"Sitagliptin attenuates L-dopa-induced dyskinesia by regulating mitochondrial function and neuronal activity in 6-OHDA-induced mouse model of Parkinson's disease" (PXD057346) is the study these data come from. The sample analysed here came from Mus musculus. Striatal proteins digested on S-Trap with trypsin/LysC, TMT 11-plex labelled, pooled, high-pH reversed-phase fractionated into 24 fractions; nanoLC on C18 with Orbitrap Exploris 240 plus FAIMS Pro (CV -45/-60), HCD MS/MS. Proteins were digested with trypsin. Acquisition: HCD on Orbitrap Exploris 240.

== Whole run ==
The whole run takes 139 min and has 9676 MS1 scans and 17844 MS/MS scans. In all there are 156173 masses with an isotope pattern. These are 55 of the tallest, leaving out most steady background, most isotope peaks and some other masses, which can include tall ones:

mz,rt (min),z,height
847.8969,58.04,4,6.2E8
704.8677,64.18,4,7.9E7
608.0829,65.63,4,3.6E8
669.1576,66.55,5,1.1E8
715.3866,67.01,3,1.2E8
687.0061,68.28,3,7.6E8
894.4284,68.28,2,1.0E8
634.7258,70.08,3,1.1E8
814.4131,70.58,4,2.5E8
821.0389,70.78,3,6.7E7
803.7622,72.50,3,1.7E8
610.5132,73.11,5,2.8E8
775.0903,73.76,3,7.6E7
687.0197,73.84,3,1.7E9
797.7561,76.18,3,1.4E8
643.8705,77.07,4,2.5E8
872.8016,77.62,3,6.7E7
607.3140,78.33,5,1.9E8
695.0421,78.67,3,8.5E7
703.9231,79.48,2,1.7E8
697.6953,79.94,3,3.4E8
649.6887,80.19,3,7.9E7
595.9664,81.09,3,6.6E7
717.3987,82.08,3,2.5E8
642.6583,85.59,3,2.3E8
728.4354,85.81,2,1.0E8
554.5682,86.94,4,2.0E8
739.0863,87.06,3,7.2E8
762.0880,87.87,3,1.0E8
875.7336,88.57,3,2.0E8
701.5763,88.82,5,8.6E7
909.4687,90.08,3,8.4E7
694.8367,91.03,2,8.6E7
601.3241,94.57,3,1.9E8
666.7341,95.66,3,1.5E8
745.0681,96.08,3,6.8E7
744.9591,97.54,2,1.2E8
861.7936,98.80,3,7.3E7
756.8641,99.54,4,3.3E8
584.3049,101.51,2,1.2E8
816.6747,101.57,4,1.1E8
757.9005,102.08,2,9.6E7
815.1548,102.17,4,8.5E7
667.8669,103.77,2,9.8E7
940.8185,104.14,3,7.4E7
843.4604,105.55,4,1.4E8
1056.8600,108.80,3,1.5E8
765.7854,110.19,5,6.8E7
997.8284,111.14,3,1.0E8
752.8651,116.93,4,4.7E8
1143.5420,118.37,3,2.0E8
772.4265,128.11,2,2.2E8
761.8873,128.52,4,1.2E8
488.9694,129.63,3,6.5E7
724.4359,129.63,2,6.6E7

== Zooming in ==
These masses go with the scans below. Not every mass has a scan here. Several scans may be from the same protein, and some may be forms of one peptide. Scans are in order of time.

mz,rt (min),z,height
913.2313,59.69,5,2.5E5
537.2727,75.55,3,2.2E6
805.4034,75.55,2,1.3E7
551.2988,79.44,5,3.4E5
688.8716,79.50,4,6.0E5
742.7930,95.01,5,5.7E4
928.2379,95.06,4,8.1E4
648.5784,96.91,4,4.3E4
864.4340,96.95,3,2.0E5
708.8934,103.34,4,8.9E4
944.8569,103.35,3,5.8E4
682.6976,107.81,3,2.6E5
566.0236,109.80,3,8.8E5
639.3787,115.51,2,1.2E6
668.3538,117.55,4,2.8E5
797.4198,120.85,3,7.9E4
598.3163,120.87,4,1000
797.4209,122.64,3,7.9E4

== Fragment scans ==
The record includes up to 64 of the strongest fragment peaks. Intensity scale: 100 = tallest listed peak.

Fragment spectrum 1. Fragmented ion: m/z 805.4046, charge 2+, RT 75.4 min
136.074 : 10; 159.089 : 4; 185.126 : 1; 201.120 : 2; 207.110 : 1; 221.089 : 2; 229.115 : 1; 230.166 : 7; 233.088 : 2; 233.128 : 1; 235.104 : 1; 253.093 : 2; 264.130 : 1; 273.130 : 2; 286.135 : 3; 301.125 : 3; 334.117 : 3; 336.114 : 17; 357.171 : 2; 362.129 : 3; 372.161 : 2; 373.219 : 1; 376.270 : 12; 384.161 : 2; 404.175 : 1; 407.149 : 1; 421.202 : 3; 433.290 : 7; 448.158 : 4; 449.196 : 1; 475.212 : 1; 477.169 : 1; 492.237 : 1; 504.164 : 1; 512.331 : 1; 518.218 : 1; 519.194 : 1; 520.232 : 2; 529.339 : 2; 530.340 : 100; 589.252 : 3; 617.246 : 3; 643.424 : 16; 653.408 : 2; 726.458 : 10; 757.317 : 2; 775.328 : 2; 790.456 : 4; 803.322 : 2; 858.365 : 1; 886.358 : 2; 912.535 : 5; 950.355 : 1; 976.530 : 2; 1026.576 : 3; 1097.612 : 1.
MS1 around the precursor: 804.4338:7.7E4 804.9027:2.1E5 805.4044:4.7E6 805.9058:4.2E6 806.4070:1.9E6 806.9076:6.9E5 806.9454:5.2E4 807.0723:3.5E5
Shortlist:
* YGDLANWM[+15.9949]IPGK[+229.1629] - 99%
Source protein: Succinyl-CoA:3-ketoacid coenzyme A transferase 1, mitochondrial (Oxct1, Q9D0K2)
Peak annotations: 376.27: y1 | 433.29: y2 | 530.34: y3 | 643.42: y4 | 790.46: y5 | 976.53: y6 | 221.09: b2 | 336.11: b3 | 449.20: b4 | 520.23: b5 | 512.33: y3-18 | 726.46: y5-64 | 912.54: y6-64 | 1026.58: y7-64 | 1097.61: y8-64 | 617.25: b6-17 | 803.32: b7-17 | 950.36: b8-17 | 421.20: a4 | 492.24: a5 | 185.13: int(LA) | 201.12: int(DL-28) | 229.12: int(DL) | 273.13: int(NW-28) | 286.14: int(GDL) | 301.13: int(NW) | 334.12: int(WM[+15.9949]) | 357.17: int(GDLA) | 372.16: int(ANW) | 448.16: int(NWM[+15.9949]) | 519.19: int(ANWM[+15.9949]) | 136.07: imm(Y) | 159.09: imm(W) | 230.17: whole tag

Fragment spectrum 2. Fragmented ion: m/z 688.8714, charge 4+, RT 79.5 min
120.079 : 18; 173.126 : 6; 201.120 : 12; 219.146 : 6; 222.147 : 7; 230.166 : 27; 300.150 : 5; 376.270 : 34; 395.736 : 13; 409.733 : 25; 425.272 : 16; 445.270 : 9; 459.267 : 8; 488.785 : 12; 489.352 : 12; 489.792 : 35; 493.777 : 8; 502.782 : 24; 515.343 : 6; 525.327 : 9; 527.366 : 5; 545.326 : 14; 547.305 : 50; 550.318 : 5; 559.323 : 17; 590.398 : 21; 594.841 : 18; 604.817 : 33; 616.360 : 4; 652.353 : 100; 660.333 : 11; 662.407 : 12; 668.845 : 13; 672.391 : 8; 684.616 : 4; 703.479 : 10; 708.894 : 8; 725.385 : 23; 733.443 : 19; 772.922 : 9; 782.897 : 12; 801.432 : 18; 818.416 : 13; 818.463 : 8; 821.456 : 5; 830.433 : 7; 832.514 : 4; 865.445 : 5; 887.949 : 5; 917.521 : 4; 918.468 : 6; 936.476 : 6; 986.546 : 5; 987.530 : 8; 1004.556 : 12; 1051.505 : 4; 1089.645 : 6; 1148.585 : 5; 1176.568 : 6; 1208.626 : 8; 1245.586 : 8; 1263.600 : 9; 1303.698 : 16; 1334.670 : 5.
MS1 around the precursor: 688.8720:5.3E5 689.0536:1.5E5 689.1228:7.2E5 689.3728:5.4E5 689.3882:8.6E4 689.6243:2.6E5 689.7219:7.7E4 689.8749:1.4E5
Shortlist:
* [+229.1629]-GRVFEVSLADLQN[+0.9840]DEVAFRK[+229.1629] - 99%
Source protein: Small ribosomal subunit protein eS1 (Rps3a, P97351)
Peak annotations: 376.27: y1 | 425.27: y5(2+) | 489.79: y6(2+) | 547.31: y7(2+) | 1208.63: y8 | 604.82: y8(2+) | 668.85: y9(2+) | 725.39: y10(2+) | 782.90: y11(2+) | 818.42: y12(2+) | 918.47: y14(2+) | 222.15: b2(2+) | 818.46: b5 | 409.73: b5(2+) | 917.52: b6 | 459.27: b6(2+) | 1004.56: b7 | 502.78: b7(2+) | 559.32: b8(2+) | 594.84: b9(2+) | 1303.70: b10 | 652.35: b10(2+) | 708.89: b11(2+) | 772.92: b12(2+) | 830.43: b13(2+) | 887.95: b14(2+) | 515.34: y2-17 | 662.41: y3-17 | 733.44: y4-17 | 832.51: y5-17 | 660.33: y9-17(2+) | 525.33: b3-17 | 672.39: b4-17 | 801.43: b5-17 | 986.55: b7-18 | 987.53: b7-17 | 493.78: b7-18(2+) | 550.32: b8-18(2+) | 684.62: precursor-17(4+) | 173.13: int(SL-28) | 201.12: int(SL) | 300.15: int(LAD) | 120.08: imm(F) | 230.17: whole tag

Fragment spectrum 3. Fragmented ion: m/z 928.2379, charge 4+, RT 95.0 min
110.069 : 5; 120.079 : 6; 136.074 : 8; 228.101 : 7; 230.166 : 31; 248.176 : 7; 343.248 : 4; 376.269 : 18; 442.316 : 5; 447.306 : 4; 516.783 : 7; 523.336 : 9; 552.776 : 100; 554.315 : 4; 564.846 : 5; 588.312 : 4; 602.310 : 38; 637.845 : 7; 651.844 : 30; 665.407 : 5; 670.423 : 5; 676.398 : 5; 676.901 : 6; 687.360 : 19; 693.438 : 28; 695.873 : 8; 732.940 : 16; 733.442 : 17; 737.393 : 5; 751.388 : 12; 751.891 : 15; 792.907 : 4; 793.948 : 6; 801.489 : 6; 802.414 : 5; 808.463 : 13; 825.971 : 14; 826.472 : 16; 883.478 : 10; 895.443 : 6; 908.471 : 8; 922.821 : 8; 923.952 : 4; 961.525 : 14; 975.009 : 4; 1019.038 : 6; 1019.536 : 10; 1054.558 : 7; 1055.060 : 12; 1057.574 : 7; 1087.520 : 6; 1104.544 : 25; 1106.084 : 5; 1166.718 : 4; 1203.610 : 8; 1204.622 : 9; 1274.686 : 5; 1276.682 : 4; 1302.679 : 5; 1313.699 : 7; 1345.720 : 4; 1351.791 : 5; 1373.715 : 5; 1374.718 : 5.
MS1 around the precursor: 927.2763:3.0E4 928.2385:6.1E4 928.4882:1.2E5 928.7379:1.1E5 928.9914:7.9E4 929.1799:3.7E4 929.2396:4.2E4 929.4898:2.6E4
Shortlist:
* [+229.1629]-NRAPTGYDVVAQTADGVDADLWK[+229.1629]DGLFK[+229.1629] - 99%
Source protein: Multivesicular body subunit 12B (Mvb12b, Q6KAU4)
Peak annotations: 376.27: y1 | 523.34: y2 | 693.44: y4 | 808.46: y5 | 1351.79: y7 | 676.40: y7(2+) | 732.94: y8(2+) | 825.97: y10(2+) | 883.48: y11(2+) | 961.53: y13(2+) | 1019.04: y14(2+) | 1054.56: y15(2+) | 1204.62: y18(2+) | 1104.54: b8 | 552.78: b8(2+) | 1203.61: b9 | 602.31: b9(2+) | 1302.68: b10 | 651.84: b10(2+) | 1373.72: b11 | 687.36: b11(2+) | 751.39: b12(2+) | 554.32: b3-17 | 1087.52: b8-17 | 792.91: b13-18(2+) | 1274.69: a10 | 1345.72: a11 | 120.08: imm(F) | 136.07: imm(Y) | 230.17: whole tag | 676.90: y7(2+) 13C | 733.44: y8(2+) 13C | 751.89: b12(2+) 13C | 826.47: y10(2+) 13C | 1019.54: y14(2+) 13C | 1055.06: y15(2+) 13C | 1374.72: b11 13C

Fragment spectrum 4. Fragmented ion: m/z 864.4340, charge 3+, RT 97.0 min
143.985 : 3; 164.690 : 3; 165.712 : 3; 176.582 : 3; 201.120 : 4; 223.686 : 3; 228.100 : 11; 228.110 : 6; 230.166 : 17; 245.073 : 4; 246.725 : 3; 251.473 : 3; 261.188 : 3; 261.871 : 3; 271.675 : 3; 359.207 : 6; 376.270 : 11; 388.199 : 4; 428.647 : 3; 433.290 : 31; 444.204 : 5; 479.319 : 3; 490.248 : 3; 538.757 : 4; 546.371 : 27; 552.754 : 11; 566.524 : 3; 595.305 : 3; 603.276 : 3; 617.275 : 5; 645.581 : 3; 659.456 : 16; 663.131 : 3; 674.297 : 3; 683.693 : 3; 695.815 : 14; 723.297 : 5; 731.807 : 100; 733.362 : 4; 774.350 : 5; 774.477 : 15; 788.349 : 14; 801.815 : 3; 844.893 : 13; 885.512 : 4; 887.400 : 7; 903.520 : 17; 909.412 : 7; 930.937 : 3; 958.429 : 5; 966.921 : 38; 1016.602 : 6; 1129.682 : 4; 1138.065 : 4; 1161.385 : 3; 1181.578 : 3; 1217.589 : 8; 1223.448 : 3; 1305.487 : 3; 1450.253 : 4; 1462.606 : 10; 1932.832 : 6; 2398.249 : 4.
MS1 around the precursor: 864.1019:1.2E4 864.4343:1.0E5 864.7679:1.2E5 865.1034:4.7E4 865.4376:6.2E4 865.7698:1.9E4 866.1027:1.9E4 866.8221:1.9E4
Shortlist:
* [+229.1629]-EMEREAEENDLLEDILGK[+229.1629] - 99%
Source protein: Disks large-associated protein 2 (Dlgap2, Q8BJ42)
Peak annotations: 376.27: y1 | 433.29: y2 | 546.37: y3 | 659.46: y4 | 774.48: y5 | 903.52: y6 | 1016.60: y7 | 1129.68: y8 | 359.21: b1 | 490.25: b2 | 388.20: b4(2+) | 552.75: b7(2+) | 617.28: b8(2+) | 674.30: b9(2+) | 1462.61: b10 | 731.81: b10(2+) | 788.35: b11(2+) | 844.89: b12(2+) | 909.41: b13(2+) | 1932.83: b14 | 966.92: b14(2+) | 885.51: y6-18 | 887.40: b5-17 | 444.20: b5-17(2+) | 958.43: b6-17 | 723.30: b10-17(2+) | 245.07: int(ED) | 230.17: whole tag

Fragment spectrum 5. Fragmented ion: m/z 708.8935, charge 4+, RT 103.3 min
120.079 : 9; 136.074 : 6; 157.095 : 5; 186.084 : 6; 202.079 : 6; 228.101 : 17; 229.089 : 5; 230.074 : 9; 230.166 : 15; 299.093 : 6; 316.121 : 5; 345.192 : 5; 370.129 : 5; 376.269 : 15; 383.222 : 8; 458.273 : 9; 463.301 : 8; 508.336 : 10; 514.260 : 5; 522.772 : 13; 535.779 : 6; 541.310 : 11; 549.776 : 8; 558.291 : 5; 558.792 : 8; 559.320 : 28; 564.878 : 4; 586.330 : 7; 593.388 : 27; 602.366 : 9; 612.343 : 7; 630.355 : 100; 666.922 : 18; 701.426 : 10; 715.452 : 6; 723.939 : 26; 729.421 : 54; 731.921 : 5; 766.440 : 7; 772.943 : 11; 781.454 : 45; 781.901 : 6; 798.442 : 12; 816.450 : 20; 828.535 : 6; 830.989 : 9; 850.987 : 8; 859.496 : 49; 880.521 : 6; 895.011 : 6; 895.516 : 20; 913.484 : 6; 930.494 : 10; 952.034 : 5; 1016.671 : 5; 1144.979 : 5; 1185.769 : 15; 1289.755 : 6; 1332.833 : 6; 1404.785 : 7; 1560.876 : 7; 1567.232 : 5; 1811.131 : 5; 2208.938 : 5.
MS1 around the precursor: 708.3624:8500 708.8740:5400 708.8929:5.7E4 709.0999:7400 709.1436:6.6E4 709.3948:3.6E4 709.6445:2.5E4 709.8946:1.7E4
Shortlist:
* [+229.1629]-DLTAVSNNAGVDNFGLGLLLRSK[+229.1629] - 99%
Source protein: Succinyl-CoA:3-ketoacid coenzyme A transferase 1, mitochondrial (Oxct1, Q9D0K2)
Peak annotations: 376.27: y1 | 463.30: y2 | 508.34: y7(2+) | 564.88: y8(2+) | 1185.77: y9 | 593.39: y9(2+) | 1332.83: y10 | 666.92: y10(2+) | 723.94: y11(2+) | 781.45: y12(2+) | 830.99: y13(2+) | 859.50: y14(2+) | 895.01: y15(2+) | 952.03: y16(2+) | 345.19: b1 | 458.27: b2 | 559.32: b3 | 630.36: b4 | 729.42: b5 | 816.45: b6 | 930.49: b7 | 602.37: y3-17 | 715.45: y4-17 | 828.54: y5-17 | 772.94: y12-17(2+) | 850.99: y14-17(2+) | 541.31: b3-18 | 612.34: b4-18 | 798.44: b6-18 | 701.43: a5 | 157.10: int(GV) | 186.08: int(NA) | 202.08: int(SN) | 229.09: int(NN) | 230.07: int(DN) | 316.12: int(SNN) | 120.08: imm(F) | 230.17: whole tag

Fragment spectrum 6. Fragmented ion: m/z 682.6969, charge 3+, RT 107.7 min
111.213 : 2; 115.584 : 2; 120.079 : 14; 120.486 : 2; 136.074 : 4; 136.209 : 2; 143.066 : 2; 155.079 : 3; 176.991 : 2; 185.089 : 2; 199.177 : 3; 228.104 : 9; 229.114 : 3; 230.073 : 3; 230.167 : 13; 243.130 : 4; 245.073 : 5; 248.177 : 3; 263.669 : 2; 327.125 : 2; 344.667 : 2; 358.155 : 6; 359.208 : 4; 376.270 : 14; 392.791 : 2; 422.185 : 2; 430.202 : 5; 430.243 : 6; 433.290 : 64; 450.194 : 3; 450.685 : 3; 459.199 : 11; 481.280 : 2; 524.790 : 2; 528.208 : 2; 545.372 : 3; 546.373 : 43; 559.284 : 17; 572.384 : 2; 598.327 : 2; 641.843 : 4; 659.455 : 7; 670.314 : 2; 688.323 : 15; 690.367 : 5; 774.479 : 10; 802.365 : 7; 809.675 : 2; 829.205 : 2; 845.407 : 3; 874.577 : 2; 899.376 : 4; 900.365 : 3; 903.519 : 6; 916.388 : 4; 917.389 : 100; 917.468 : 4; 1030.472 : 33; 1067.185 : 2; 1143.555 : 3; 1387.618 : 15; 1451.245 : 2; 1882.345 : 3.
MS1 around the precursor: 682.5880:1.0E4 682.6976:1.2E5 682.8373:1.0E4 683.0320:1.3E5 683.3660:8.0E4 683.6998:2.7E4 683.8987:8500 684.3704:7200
Compared with scan 4, the neutral mass is about 545.21 Da lighter. Shared peaks include that scan's b1, y1, y2, y3, y4, y5 and y6. Shifted by that mass: that scan's b10 to 917.39 (b6 here), b14 to 1387.62 (b10 here).
Shortlist:
* [+229.1629]-EAEENDLLEDILGK[+229.1629] - 99%
Source protein: Disks large-associated protein 2 (Dlgap2, Q8BJ42)
Peak annotations: 376.27: y1 | 433.29: y2 | 546.37: y3 | 659.46: y4 | 774.48: y5 | 903.52: y6 | 359.21: b1 | 430.24: b2 | 559.28: b3 | 688.32: b4 | 802.37: b5 | 917.39: b6 | 1030.47: b7 | 1143.56: b8 | 1387.62: b10 | 670.31: b4-18 | 899.38: b6-18 | 900.37: b6-17 | 229.11: int(DL) | 230.07: int(ND) | 243.13: int(LE) | 245.07: int(ED) | 358.16: int(LED) | 230.17: whole tag

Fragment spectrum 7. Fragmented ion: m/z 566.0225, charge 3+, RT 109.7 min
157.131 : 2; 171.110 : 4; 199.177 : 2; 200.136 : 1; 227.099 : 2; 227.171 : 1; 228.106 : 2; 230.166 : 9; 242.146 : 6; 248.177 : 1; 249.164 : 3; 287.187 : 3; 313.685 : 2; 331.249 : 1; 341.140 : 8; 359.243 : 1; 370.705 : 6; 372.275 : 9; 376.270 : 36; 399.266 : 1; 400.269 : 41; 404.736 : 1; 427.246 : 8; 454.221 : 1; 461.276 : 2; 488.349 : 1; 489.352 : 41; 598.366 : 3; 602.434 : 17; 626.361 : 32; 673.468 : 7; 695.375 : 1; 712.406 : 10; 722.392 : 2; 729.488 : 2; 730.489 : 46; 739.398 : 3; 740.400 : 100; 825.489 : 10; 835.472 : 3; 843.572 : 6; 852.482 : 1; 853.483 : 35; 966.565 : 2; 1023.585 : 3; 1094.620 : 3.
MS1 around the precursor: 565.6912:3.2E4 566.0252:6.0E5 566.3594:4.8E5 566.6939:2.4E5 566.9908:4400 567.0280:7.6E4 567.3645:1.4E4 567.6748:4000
Shortlist:
* [+229.1629]-GIPENLIGALLK[+229.1629] - 99%
Source protein: Succinyl-CoA:3-ketoacid coenzyme A transferase 1, mitochondrial (Oxct1, Q9D0K2)
Peak annotations: 376.27: y1 | 489.35: y2 | 602.43: y3 | 673.47: y4 | 730.49: y5 | 843.57: y6 | 287.19: b1 | 400.27: b2 | 626.36: b4 | 740.40: b5 | 853.48: b6 | 966.57: b7 | 1023.59: b8 | 1094.62: b9 | 359.24: y1-17 | 722.39: b5-18 | 835.47: b6-18 | 372.28: a2 | 598.37: a4 | 712.41: a5 | 825.49: a6 | 171.11: int(IG) | 199.18: int(LI-28) | 227.10: int(PE) | 227.17: int(LI) | 242.15: int(IGA) | 341.14: int(PEN) | 454.22: int(IPEN) | 230.17: whole tag

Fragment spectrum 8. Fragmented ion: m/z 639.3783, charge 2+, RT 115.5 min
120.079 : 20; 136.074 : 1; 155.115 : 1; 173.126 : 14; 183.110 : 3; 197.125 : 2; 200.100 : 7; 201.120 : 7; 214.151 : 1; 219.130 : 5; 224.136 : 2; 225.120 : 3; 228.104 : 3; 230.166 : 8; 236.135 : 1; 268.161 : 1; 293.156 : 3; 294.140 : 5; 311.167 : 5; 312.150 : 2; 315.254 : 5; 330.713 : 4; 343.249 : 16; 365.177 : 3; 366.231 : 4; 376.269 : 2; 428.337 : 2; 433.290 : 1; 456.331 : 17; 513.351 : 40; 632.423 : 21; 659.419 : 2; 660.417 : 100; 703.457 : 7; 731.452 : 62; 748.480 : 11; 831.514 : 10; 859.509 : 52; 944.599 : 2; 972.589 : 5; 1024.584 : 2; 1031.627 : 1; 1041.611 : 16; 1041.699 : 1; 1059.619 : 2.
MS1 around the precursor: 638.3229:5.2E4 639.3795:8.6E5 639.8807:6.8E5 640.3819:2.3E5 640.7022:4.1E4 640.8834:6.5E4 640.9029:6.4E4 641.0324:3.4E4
Shortlist:
* [+229.1629]-LIGFAQLSIS - 99%
Source protein: Serine/threonine-protein kinase OSR1 (Oxsr1, Q6P9R2)
Peak annotations: 219.13: y2 | 343.25: b1 | 456.33: b2 | 513.35: b3 | 660.42: b4 | 731.45: b5 | 859.51: b6 | 972.59: b7 | 1059.62: b8 | 201.12: y2-18 | 1041.61: b8-18 | 315.25: a1 | 428.34: a2 | 632.42: a4 | 703.46: a5 | 831.51: a6 | 944.60: a7 | 1031.63: a8 | 200.10: int(AQ) | 120.08: imm(F) | 230.17: whole tag

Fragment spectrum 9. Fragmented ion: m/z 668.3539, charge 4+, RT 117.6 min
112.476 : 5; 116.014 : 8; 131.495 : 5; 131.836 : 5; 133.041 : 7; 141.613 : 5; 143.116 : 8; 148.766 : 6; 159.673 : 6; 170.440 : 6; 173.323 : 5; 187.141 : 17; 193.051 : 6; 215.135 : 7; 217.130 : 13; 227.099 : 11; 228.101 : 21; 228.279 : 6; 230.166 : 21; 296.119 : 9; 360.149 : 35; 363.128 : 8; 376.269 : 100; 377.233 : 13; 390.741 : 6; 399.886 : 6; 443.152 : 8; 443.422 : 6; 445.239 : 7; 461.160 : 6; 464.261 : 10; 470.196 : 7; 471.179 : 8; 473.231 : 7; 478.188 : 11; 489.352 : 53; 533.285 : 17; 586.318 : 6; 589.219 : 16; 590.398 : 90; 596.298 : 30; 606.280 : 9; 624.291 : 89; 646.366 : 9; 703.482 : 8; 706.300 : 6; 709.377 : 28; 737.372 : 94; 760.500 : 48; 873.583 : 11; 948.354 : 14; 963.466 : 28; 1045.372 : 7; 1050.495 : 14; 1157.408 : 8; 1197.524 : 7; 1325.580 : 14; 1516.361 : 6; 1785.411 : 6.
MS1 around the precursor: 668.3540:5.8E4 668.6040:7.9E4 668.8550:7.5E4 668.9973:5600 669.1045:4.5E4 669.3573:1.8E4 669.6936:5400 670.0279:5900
Shortlist:
* [+229.1629]-FSC[+57.0215]IPESM[+15.9949]QPFDLLGITIK[+229.1629] - 99%
Source protein: Multivesicular body subunit 12B (Mvb12b, Q6KAU4)
Peak annotations: 376.27: y1 | 489.35: y2 | 590.40: y3 | 703.48: y4 | 760.50: y5 | 873.58: y6 | 377.23: b1 | 464.26: b2 | 624.29: b3 | 737.37: b4 | 963.47: b6 | 1050.50: b7 | 1197.52: b8 | 1325.58: b9 | 606.28: b3-18 | 596.30: a3 | 709.38: a4 | 187.14: int(IT-28) | 215.14: int(IT) | 227.10: int(PE) | 360.15: int(PFD) | 363.13: int(SM[+15.9949]Q) | 461.16: int(PESM[+15.9949]) | 473.23: int(PFDL) | 586.32: int(PFDLL) | 589.22: int(PESM[+15.9949]Q) | 133.04: imm(C(cam)) | 230.17: whole tag

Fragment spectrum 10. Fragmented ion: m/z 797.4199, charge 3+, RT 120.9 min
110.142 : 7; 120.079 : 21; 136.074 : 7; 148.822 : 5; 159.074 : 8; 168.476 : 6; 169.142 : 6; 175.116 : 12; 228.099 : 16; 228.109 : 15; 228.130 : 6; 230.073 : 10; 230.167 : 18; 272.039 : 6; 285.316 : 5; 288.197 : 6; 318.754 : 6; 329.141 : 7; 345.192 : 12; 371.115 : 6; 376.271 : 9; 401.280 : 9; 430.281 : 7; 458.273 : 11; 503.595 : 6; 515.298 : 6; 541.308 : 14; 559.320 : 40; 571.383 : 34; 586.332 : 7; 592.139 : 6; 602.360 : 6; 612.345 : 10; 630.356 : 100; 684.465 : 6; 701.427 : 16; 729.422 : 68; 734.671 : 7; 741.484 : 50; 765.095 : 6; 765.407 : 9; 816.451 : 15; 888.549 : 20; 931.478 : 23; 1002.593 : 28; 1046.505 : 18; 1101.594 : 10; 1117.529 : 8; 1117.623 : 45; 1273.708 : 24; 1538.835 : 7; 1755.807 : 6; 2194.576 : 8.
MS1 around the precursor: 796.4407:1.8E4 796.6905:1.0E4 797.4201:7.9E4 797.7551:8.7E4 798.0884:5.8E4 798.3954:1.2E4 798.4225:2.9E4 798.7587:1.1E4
Against scan 5, this peptide measures about 442.31 Da lighter. The peaks in common include scan 5's b1, b2, b3, b4, b5 and b6.
Shortlist:
* [+229.1629]-DLTAVSN[+0.9840]N[+0.9840]AGVDNFGLGLLLR - 99%
Source protein: Succinyl-CoA:3-ketoacid coenzyme A transferase 1, mitochondrial (Oxct1, Q9D0K2)
Peak annotations: 175.12: y1 | 288.20: y2 | 401.28: y3 | 571.38: y5 | 684.47: y6 | 741.48: y7 | 888.55: y8 | 1002.59: y9 | 1117.62: y10 | 1273.71: y12 | 345.19: b1 | 458.27: b2 | 559.32: b3 | 630.36: b4 | 729.42: b5 | 816.45: b6 | 931.48: b7 | 1046.51: b8 | 1117.53: b9 | 541.31: b3-18 | 612.35: b4-18 | 430.28: a2 | 602.36: a4 | 701.43: a5 | 228.13: int(AGV) | 230.07: int(DN) | 329.14: int(VDN) | 120.08: imm(F) | 230.17: whole tag

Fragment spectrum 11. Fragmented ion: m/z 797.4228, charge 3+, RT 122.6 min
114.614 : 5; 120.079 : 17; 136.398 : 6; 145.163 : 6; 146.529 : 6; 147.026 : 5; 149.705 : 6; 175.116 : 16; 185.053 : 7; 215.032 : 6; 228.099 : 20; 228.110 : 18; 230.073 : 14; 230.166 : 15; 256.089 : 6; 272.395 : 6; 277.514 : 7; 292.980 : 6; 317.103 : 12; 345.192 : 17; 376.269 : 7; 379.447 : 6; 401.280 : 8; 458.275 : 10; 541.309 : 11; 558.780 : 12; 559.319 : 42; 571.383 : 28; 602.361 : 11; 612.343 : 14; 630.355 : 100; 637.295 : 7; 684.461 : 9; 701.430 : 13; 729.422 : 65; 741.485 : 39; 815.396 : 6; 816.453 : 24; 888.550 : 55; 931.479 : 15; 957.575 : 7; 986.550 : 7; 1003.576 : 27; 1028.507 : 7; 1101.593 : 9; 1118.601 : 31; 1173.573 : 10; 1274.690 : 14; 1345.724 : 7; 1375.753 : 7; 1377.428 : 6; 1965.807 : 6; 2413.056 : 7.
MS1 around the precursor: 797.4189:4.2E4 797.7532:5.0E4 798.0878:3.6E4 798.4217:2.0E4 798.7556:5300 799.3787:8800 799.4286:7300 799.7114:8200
The same precursor as scan 10, but 2 min later. A modification may sit on another residue here, which would move the fragments between the two sites. Recurring here: scan 10's b6, b7, y1, y3, y5, y6, y7 and y8.
Shortlist:
* [+229.1629]-DLTAVSN[+0.9840]NAGVDN[+0.9840]FGLGLLLR - 95%
Source protein: Succinyl-CoA:3-ketoacid coenzyme A transferase 1, mitochondrial (Oxct1, Q9D0K2)
Peak annotations: 175.12: y1 | 401.28: y3 | 571.38: y5 | 684.46: y6 | 741.49: y7 | 888.55: y8 | 1003.58: y9 | 1118.60: y10 | 1274.69: y12 | 1345.72: y13 | 345.19: b1 | 458.28: b2 | 559.32: b3 | 630.36: b4 | 729.42: b5 | 816.45: b6 | 931.48: b7 | 1173.57: b10 | 986.55: y9-17 | 541.31: b3-18 | 612.34: b4-18 | 602.36: a4 | 701.43: a5 | 230.07: int(N[+0.9840]N) | 317.10: int(SN[+0.9840]N) | 120.08: imm(F) | 230.17: whole tag

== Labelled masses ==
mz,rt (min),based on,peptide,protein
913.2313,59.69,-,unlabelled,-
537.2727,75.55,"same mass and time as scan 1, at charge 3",YGDLANWM[+15.9949]IPGK[+229.1629],Oxct1
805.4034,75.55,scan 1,YGDLANWM[+15.9949]IPGK[+229.1629],Oxct1
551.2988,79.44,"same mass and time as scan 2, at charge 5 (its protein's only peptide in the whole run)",[+229.1629]-GRVFEVSLADLQN[+0.9840]DEVAFRK[+229.1629],Rps3a (rests on one peptide)
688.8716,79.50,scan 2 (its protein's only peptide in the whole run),[+229.1629]-GRVFEVSLADLQN[+0.9840]DEVAFRK[+229.1629],Rps3a (rests on one peptide)
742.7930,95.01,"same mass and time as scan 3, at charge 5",[+229.1629]-NRAPTGYDVVAQTADGVDADLWK[+229.1629]DGLFK[+229.1629],Mvb12b
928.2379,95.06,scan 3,[+229.1629]-NRAPTGYDVVAQTADGVDADLWK[+229.1629]DGLFK[+229.1629],Mvb12b
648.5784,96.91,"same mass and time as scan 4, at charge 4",[+229.1629]-EMEREAEENDLLEDILGK[+229.1629],Dlgap2
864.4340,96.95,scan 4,[+229.1629]-EMEREAEENDLLEDILGK[+229.1629],Dlgap2
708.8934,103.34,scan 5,[+229.1629]-DLTAVSNNAGVDNFGLGLLLRSK[+229.1629],Oxct1
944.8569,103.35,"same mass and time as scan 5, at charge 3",[+229.1629]-DLTAVSNNAGVDNFGLGLLLRSK[+229.1629],Oxct1
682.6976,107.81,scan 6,[+229.1629]-EAEENDLLEDILGK[+229.1629],Dlgap2
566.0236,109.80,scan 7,[+229.1629]-GIPENLIGALLK[+229.1629],Oxct1
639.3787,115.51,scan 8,[+229.1629]-LIGFAQLSIS,Oxsr1
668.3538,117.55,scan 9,[+229.1629]-FSC[+57.0215]IPESM[+15.9949]QPFDLLGITIK[+229.1629],Mvb12b
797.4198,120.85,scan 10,[+229.1629]-DLTAVSN[+0.9840]N[+0.9840]AGVDNFGLGLLLR,Oxct1
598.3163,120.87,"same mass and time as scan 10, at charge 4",[+229.1629]-DLTAVSN[+0.9840]N[+0.9840]AGVDNFGLGLLLR,Oxct1
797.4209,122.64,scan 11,[+229.1629]-DLTAVSN[+0.9840]NAGVDN[+0.9840]FGLGLLLR,Oxct1

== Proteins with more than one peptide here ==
- Scans 1, 5, 7, 10 and 11: 4 peptides of Succinyl-CoA:3-ketoacid coenzyme A transferase 1, mitochondrial (Oxct1, Q9D0K2). These scans cover residues 68-79, 84-106 and 407-418 of its 520 residues.
- Scans 3 and 9: 2 peptides of Multivesicular body subunit 12B (Mvb12b, Q6KAU4). These scans cover residues 58-85 and 263-281 of its 317 residues.
- Scans 4 and 6: 2 peptides of Disks large-associated protein 2 (Dlgap2, Q8BJ42). These scans cover residues 892-909 of its 1059 residues.